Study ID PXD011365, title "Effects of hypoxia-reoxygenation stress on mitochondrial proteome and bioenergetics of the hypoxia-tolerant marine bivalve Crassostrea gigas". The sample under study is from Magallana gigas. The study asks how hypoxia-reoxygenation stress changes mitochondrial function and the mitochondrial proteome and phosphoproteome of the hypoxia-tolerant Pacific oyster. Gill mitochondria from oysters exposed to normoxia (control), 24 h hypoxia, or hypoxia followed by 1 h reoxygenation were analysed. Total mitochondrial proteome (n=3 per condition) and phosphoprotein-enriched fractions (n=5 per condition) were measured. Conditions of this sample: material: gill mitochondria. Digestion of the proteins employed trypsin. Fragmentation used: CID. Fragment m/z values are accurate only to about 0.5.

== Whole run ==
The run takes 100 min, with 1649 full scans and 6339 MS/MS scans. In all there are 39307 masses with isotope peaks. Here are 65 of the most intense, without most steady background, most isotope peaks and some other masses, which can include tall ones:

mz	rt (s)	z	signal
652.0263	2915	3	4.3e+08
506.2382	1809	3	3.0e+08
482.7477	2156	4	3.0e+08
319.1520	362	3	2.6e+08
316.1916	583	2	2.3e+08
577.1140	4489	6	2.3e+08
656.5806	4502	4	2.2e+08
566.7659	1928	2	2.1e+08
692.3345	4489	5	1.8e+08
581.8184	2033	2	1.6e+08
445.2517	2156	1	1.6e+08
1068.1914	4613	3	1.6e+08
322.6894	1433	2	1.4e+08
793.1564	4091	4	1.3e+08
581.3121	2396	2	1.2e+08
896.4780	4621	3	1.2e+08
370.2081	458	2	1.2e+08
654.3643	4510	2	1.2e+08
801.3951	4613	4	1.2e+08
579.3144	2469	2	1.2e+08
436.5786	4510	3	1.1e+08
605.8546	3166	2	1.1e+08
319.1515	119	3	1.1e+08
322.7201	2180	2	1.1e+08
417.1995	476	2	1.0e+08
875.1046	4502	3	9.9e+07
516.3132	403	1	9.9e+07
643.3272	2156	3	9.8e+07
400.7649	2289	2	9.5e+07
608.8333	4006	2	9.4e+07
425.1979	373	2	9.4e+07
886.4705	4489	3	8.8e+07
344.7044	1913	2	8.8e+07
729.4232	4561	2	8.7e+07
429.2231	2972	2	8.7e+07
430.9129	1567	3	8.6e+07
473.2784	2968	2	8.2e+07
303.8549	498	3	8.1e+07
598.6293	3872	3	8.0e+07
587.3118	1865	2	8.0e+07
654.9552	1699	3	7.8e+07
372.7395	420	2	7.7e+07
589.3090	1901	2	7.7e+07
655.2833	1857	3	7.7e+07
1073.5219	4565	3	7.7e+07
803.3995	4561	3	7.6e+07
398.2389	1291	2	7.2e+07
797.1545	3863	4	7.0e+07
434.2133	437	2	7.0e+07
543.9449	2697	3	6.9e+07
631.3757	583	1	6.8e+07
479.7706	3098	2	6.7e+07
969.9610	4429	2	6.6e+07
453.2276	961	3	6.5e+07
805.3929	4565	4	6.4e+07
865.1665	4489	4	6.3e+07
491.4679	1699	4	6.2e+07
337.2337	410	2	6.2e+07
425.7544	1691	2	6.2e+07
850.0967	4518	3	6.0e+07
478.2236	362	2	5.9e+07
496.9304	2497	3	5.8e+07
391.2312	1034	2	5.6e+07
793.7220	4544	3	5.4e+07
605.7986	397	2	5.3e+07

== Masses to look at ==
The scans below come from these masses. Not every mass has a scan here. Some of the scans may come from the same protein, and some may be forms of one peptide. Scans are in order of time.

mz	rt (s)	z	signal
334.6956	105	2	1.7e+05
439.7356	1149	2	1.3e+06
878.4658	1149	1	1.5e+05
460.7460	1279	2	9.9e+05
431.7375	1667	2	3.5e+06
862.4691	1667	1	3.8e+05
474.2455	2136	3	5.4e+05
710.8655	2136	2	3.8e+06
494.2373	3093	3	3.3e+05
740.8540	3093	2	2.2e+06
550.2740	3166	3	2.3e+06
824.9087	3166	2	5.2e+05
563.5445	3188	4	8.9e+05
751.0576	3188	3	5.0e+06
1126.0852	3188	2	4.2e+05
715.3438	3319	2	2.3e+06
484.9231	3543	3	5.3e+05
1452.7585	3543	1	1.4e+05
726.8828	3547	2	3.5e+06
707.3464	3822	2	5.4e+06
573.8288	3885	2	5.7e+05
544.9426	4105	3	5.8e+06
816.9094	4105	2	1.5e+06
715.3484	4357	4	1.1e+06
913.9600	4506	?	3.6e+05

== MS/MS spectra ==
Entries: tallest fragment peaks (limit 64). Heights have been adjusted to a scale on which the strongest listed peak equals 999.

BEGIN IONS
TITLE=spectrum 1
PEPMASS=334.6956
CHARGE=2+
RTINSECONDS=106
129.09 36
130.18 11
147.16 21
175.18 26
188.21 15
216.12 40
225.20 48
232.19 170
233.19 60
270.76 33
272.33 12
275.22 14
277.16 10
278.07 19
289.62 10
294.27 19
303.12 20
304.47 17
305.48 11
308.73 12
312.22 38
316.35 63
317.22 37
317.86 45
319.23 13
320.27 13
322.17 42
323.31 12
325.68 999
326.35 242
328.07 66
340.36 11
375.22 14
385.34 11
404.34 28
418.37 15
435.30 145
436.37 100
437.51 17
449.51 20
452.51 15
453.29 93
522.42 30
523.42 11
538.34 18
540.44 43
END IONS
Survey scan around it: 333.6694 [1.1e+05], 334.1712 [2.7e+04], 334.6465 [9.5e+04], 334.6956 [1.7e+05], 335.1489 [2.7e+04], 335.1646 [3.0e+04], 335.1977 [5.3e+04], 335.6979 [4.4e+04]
Best hit: no confident match

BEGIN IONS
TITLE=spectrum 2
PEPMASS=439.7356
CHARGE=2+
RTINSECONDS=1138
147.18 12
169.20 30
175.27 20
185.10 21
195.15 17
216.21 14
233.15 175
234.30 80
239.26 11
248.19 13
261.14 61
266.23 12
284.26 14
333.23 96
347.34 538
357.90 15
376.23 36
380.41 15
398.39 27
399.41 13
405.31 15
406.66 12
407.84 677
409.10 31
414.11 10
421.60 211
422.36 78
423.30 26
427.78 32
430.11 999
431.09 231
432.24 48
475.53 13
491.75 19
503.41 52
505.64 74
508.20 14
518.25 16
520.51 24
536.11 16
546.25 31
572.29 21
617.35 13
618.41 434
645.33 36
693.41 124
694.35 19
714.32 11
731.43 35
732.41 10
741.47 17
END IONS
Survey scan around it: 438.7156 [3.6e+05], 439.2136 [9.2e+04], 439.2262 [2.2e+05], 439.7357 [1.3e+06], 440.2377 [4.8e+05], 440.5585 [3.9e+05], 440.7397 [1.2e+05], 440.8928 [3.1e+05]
Best hit: M(+15.99)IDAVVSK, 0.99
Peak annotations: y3 333.23, y5 503.41, y6 618.41, y7 731.43, b2 261.14, b3 376.23, b5 546.25, b6 645.33, a2 233.15

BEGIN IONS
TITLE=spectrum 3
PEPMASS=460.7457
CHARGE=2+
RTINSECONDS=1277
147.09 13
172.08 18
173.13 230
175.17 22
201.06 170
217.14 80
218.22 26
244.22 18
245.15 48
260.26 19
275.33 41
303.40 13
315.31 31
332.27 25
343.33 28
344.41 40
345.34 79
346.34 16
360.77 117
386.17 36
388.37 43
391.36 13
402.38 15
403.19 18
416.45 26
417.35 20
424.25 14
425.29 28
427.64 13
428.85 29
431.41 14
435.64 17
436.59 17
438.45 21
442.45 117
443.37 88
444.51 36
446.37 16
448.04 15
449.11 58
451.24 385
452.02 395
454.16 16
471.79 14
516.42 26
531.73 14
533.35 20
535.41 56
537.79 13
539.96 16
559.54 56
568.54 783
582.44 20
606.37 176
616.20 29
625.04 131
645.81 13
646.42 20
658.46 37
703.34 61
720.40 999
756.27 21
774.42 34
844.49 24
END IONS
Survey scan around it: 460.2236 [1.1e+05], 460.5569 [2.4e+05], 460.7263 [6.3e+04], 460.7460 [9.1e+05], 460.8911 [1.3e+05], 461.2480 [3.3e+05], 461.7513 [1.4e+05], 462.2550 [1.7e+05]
Best hit: SLNAM(+15.99)IGAK, 0.99
Peak annotations: y3 275.33, y4 388.37, y5 535.41, y6 606.37, y7 720.40, y7²⁺ 360.77, b2 201.06, b3 315.31, b4 386.17, b5 533.35, b6 646.42, b8 774.42, b8-H2O 756.27, a2 173.13, parent-H2O²⁺ 452.02

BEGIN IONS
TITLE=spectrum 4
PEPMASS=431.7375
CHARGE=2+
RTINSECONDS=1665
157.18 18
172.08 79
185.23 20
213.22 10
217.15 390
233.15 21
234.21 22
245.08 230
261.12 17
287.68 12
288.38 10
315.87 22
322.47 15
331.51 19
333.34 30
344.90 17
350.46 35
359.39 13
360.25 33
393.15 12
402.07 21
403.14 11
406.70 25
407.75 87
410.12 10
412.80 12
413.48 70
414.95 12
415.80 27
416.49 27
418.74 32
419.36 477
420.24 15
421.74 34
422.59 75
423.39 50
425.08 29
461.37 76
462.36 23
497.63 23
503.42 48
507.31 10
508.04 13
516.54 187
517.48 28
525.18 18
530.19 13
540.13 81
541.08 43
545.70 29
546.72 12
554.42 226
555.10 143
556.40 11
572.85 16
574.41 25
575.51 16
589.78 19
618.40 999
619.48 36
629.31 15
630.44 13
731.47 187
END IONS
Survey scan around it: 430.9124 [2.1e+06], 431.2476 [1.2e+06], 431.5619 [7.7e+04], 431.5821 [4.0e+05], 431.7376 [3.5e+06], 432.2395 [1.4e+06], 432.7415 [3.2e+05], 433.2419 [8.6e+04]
Against scan 2, the neutral mass is about 16.00 Da lighter. The peaks in common include that scan's y3, y5, y6 and y7. Shifted by that mass: that scan's b2 to 245.08, b3 to 360.25.
Best hit: MIDAVVSK, 0.95
Peak annotations: y2 234.21, y3 333.34, y5 503.42, y6 618.40, y7 731.47, b2 245.08, b3 360.25, y6 13C 619.48

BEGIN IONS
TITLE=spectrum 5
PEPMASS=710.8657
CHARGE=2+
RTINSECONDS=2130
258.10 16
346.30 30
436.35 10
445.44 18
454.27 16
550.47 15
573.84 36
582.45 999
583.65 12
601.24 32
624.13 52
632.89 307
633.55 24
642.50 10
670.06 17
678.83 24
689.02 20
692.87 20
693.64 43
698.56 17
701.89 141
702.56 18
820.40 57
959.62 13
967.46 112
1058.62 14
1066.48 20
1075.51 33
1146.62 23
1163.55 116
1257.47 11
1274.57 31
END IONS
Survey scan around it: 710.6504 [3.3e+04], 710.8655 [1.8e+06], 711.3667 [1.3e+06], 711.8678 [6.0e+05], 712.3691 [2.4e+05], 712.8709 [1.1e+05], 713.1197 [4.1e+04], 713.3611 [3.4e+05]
Best hit: GVTPVFNNM(+15.99)VAQK, 0.99
Peak annotations: y3 346.30, y7 820.40, y8 967.46, y10 1163.55, y10²⁺ 582.45, y11²⁺ 632.89, b5 454.27, b6 601.24, b10 1075.51, b12 1274.57, parent-H2O²⁺ 701.89

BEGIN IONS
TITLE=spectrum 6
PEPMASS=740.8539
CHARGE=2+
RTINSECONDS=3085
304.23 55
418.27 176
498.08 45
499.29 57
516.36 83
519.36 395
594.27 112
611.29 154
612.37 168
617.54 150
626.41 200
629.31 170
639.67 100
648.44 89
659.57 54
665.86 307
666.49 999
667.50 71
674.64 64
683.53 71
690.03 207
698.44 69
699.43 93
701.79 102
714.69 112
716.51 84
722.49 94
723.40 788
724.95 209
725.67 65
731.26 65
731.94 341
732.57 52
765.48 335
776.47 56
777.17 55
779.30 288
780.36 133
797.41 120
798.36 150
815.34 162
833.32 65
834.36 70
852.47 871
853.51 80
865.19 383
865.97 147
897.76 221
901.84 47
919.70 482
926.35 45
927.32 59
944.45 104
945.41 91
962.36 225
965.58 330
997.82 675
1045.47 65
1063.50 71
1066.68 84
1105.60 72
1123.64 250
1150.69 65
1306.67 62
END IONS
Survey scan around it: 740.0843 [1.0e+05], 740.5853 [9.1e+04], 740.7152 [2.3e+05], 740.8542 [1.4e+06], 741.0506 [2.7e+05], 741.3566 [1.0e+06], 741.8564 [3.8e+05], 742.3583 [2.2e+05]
Best hit: DNQGTLSVFTNER, 0.99
Peak annotations: y2 304.23, y3 418.27, y4 519.36, y5 666.49, y6 765.48, y7 852.47, y8 965.58, y9 1066.68, y10 1123.64, y11²⁺ 626.41, y12²⁺ 683.53, b5 516.36, b6 629.31, b7 716.51, b8 815.34, b10 1063.50, b12 1306.67, y5-H2O 648.44, y10-H2O 1105.60, y11-H2O²⁺ 617.54, b5-NH3 499.29, b6-H2O 611.29, b6-NH3 612.37, b7-H2O 698.44, b7-NH3 699.43, b8-H2O 797.41, b8-NH3 798.36, b9-H2O 944.45, b10-H2O 1045.47, parent-H2O²⁺ 731.94, y5 13C 667.50, y7 13C 853.51

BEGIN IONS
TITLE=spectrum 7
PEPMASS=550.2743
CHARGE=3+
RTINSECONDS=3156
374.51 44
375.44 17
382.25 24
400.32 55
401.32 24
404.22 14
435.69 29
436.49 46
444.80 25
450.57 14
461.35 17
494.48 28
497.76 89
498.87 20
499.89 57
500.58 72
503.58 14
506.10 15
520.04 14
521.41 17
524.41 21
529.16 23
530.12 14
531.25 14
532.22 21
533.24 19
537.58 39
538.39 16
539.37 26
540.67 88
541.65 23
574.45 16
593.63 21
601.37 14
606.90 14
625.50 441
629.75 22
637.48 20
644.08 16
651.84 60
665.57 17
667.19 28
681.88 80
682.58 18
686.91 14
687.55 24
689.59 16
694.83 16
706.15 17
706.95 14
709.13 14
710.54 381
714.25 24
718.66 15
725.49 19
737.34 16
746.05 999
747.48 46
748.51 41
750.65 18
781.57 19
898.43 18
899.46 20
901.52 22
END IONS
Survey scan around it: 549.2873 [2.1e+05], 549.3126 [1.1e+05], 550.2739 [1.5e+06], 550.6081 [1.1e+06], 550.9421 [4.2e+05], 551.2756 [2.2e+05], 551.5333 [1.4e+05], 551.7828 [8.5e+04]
Best hit: SAAGLFDVSHM(+15.99)LQTR, 0.99
Peak annotations: y7²⁺ 444.80, y8²⁺ 494.48, y10²⁺ 625.50, y11²⁺ 681.88, y12²⁺ 710.54, y13²⁺ 746.05, y13³⁺ 497.76, b5 400.32, b13²⁺ 687.55, b5-H2O 382.25

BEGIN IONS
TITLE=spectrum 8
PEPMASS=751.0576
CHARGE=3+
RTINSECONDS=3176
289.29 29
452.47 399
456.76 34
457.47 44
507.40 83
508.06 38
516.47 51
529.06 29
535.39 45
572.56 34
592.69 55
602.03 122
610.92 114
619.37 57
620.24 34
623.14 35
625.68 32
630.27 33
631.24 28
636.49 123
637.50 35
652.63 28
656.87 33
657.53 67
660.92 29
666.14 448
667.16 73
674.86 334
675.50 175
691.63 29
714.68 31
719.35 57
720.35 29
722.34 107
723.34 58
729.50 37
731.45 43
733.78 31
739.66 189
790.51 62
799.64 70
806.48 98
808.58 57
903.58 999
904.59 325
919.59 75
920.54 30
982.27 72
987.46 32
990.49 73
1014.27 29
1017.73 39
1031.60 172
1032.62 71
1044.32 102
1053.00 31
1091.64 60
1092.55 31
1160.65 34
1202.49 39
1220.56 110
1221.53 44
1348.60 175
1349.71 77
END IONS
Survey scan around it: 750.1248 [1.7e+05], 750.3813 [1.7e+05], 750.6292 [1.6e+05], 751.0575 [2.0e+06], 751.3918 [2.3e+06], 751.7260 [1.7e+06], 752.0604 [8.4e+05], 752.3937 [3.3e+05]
Best hit: VKDQTFAEATEQPGITFVAAK, 0.99
Peak annotations: y3 289.29, y5 535.39, y6 636.49, y8 806.48, y9 903.58, y9²⁺ 452.47, y10 1031.60, y10²⁺ 516.47, y11 1160.65, b6 719.35, b7 790.51, b8 919.59, b9 990.49, b10 1091.64, b11 1220.56, b11²⁺ 610.92, b12 1348.60, b12²⁺ 674.86, b15²⁺ 808.58, b19²⁺ 1017.73, b20²⁺ 1053.00, y6-NH3 619.37, y10-H2O²⁺ 507.40, y14-H2O²⁺ 722.34, b11-H2O²⁺ 602.03, b20-H2O²⁺ 1044.32, y6 13C 637.50, b6 13C 720.35, y9 13C 904.59, b8 13C 920.54, y10 13C 1032.62, b10 13C 1092.55, b11 13C 1221.53, b12 13C 1349.71

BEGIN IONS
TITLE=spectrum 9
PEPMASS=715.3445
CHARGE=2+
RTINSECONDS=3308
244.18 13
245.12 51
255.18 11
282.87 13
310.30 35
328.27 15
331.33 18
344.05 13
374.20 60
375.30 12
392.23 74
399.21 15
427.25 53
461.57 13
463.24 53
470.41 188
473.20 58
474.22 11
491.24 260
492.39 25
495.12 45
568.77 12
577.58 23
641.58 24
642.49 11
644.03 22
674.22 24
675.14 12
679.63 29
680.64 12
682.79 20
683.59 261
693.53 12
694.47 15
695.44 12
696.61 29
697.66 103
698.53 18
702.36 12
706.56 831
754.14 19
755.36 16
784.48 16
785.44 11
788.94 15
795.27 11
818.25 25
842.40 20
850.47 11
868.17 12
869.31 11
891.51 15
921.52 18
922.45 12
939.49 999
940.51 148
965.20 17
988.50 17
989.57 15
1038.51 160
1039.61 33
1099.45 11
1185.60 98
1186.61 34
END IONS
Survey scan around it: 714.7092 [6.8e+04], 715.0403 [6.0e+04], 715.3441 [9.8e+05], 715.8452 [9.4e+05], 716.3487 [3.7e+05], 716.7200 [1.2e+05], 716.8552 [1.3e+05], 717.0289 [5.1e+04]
Best hit: M(+15.99)PFVPSNYFSPK, 0.99
Peak annotations: y7 842.40, y8 939.49, y8²⁺ 470.41, y9 1038.51, y10 1185.60, b2 245.12, b3 392.23, b4 491.24, b3-H2O 374.20, b4-H2O 473.20, a4 463.24, parent-H2O²⁺ 706.56, b3-H2O 13C 375.30, b4-H2O 13C 474.22, b4 13C 492.39, y8 13C 940.51, y9 13C 1039.61

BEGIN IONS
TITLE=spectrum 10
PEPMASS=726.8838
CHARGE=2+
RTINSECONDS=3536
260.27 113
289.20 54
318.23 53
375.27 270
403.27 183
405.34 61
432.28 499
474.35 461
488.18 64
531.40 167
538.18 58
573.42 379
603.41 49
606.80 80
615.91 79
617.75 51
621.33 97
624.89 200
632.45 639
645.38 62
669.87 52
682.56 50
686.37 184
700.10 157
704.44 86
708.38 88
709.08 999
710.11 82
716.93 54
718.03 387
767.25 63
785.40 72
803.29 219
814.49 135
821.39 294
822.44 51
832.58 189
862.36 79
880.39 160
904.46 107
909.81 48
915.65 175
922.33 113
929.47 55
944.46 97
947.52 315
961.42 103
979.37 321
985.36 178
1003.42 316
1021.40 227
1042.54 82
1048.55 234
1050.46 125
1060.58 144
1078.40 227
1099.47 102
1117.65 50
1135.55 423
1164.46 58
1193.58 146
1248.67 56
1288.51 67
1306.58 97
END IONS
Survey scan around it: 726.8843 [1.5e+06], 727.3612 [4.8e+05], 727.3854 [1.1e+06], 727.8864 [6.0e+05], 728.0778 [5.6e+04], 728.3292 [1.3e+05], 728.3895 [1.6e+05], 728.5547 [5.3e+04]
Best hit: GFLSTDTVTVGDIK, 0.99
Peak annotations: y2 260.27, y3 375.27, y4 432.28, y5 531.40, y6 632.45, y8 832.58, y9 947.52, y9²⁺ 474.35, y10 1048.55, y11 1135.55, y12 1248.67, y12²⁺ 624.89, b3 318.23, b4 405.34, b6 621.33, b8 821.39, b9 922.33, b10 1021.40, b12 1193.58, b13 1306.58, y8-H2O 814.49, y9-H2O 929.47, y11-H2O 1117.65, y12-H2O²⁺ 615.91, b5-H2O 488.18, b6-H2O 603.41, b9-H2O 904.46, b11-H2O 1060.58, b13-H2O 1288.51, parent-H2O²⁺ 718.03, b8 13C 822.44

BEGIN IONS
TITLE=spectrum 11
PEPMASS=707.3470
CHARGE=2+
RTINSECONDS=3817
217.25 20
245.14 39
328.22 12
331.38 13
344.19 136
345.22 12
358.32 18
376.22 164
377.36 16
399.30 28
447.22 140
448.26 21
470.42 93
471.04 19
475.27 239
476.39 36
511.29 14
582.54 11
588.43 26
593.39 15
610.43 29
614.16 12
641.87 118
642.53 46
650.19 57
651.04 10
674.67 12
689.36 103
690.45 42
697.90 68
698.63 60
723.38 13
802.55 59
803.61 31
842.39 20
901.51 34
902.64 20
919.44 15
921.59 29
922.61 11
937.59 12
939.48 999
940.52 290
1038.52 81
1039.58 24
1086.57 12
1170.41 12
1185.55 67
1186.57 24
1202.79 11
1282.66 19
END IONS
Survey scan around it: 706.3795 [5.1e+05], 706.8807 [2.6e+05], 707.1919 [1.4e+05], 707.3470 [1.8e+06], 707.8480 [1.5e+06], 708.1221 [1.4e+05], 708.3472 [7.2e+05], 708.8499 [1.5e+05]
Compared with scan 9, the neutral mass is about 16.00 Da lighter. Recurring here: that scan's y8, y8²⁺, y9 and y10. Shifted by that mass: scan 9's b3 to 376.22, b4 to 475.27.
Best hit: MPFVPSNYFSPK, 0.99
Peak annotations: y8 939.48, y8²⁺ 470.42, y9 1038.52, y10 1185.55, y11²⁺ 641.87, b3 376.22, b4 475.27, y8-H2O 921.59, a4 447.22, b3 13C 377.36, b4 13C 476.39, y8-H2O 13C 922.61, y8 13C 940.52, y9 13C 1039.58, y10 13C 1186.57

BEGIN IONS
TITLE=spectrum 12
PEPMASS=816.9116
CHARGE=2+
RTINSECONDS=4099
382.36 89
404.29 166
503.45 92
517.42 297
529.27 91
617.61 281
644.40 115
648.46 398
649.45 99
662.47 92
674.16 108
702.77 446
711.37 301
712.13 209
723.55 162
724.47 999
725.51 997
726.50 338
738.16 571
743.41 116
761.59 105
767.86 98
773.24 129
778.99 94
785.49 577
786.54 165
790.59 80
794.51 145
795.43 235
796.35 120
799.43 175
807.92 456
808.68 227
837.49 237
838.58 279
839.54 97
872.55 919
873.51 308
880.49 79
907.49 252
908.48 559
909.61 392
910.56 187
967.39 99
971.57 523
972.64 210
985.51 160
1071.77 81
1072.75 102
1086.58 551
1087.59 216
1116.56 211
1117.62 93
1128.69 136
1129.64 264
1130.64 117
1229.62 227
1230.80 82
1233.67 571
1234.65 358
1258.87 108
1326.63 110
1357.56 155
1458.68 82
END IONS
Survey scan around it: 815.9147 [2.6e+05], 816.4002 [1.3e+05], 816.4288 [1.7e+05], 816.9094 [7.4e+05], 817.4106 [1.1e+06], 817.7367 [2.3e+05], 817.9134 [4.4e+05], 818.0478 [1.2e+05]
Compared with scan 7, this peptide measures about 15.99 Da lighter. Shifted by that mass, divided by the ion's charge: scan 7's y10²⁺ to 617.61, y11²⁺ to 674.16, y12²⁺ to 702.77, y13²⁺ to 738.16.
Best hit: SAAGLFDVSHMLQTR, 0.99
Peak annotations: y3 404.29, y4 517.42, y5 648.46, y6 785.49, y7 872.55, y8 971.57, y9 1086.58, y10 1233.67, y10²⁺ 617.61, y11²⁺ 674.16, y12²⁺ 702.77, y13²⁺ 738.16, b7 662.47, b8 761.59, b10 985.51, b11 1116.56, b12 1229.62, b14 1458.68, b5-H2O 382.36, b6-H2O 529.27, b7-H2O 644.40, b8-H2O 743.41, parent-H2O²⁺ 807.92, y5 13C 649.45, y6 13C 786.54, y7 13C 873.51, y8 13C 972.64, y9 13C 1087.59, b11 13C 1117.62, b12 13C 1230.80, y10 13C 1234.65

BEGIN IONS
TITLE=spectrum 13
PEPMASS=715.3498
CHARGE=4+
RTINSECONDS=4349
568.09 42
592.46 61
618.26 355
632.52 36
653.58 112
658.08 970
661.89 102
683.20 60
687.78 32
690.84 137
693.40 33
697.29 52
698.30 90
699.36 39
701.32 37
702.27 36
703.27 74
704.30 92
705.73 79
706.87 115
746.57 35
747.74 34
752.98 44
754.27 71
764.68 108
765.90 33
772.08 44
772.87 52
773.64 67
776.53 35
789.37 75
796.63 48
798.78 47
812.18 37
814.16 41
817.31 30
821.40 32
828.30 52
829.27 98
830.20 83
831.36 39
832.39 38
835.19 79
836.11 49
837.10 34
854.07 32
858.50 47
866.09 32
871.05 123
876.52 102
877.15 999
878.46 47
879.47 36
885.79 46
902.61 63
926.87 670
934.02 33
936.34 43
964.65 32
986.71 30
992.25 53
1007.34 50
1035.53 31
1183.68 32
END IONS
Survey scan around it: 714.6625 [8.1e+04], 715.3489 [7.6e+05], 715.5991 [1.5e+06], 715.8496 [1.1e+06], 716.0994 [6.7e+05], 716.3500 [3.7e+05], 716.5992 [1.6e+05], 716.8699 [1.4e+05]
Best hit: MVPFAGWSMPVQYTEGISESHLHVR, 0.99
Peak annotations: y8 964.65, y13²⁺ 764.68, y16²⁺ 926.87, y16³⁺ 618.26, y17³⁺ 661.89, y18³⁺ 690.84, y23³⁺ 877.15, b8 876.52, b9 1007.34

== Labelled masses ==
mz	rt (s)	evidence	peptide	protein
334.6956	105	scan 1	unknown	-
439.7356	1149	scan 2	M(+15.99)IDAVVSK	Aminomethyltransferase (A0A8W8M088)
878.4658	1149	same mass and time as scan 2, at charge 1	M(+15.99)IDAVVSK	Aminomethyltransferase (A0A8W8M088)
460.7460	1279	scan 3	SLNAM(+15.99)IGAK	Lysosomal aspartic protease (K1P5Z3)
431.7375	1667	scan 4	MIDAVVSK	Aminomethyltransferase (A0A8W8M088)
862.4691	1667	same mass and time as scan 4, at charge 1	MIDAVVSK	Aminomethyltransferase (A0A8W8M088)
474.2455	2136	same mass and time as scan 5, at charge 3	GVTPVFNNM(+15.99)VAQK	Lysosomal aspartic protease (K1P5Z3)
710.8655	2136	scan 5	GVTPVFNNM(+15.99)VAQK	Lysosomal aspartic protease (K1P5Z3)
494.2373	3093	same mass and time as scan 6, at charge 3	DNQGTLSVFTNER	Aminomethyltransferase (A0A8W8M088)
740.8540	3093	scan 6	DNQGTLSVFTNER	Aminomethyltransferase (A0A8W8M088)
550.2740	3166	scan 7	SAAGLFDVSHM(+15.99)LQTR	Aminomethyltransferase (A0A8W8M088)
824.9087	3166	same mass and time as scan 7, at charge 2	SAAGLFDVSHM(+15.99)LQTR	Aminomethyltransferase (A0A8W8M088)
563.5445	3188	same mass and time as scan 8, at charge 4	VKDQTFAEATEQPGITFVAAK	Lysosomal aspartic protease (K1P5Z3)
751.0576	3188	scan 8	VKDQTFAEATEQPGITFVAAK	Lysosomal aspartic protease (K1P5Z3)
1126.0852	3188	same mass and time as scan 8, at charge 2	VKDQTFAEATEQPGITFVAAK	Lysosomal aspartic protease (K1P5Z3)
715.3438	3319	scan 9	M(+15.99)PFVPSNYFSPK	Aminomethyltransferase (A0A8W8M088)
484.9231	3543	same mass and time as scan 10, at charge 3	GFLSTDTVTVGDIK	Lysosomal aspartic protease (K1P5Z3)
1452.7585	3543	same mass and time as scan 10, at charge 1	GFLSTDTVTVGDIK	Lysosomal aspartic protease (K1P5Z3)
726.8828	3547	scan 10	GFLSTDTVTVGDIK	Lysosomal aspartic protease (K1P5Z3)
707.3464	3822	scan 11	MPFVPSNYFSPK	Aminomethyltransferase (A0A8W8M088)
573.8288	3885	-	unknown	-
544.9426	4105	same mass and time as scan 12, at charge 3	SAAGLFDVSHMLQTR	Aminomethyltransferase (A0A8W8M088)
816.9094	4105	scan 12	SAAGLFDVSHMLQTR	Aminomethyltransferase (A0A8W8M088)
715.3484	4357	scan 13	MVPFAGWSMPVQYTEGISESHLHVR	Aminomethyltransferase (A0A8W8M088)
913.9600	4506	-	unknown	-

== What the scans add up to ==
- Scans 2, 4, 6, 7, 9, 11, 12 and 13: 5 peptides of Aminomethyltransferase (A0A8W8M088, Magallana gigas). These scans cover residues 47-86, 109-121 and 385-404 of its 404 residues.
- Scans 3, 5, 8 and 10: 4 peptides of Lysosomal aspartic protease (CGI_10009991, K1P5Z3, Magallana gigas). These scans cover residues 140-174, 190-202 and 291-299 of its 439 residues.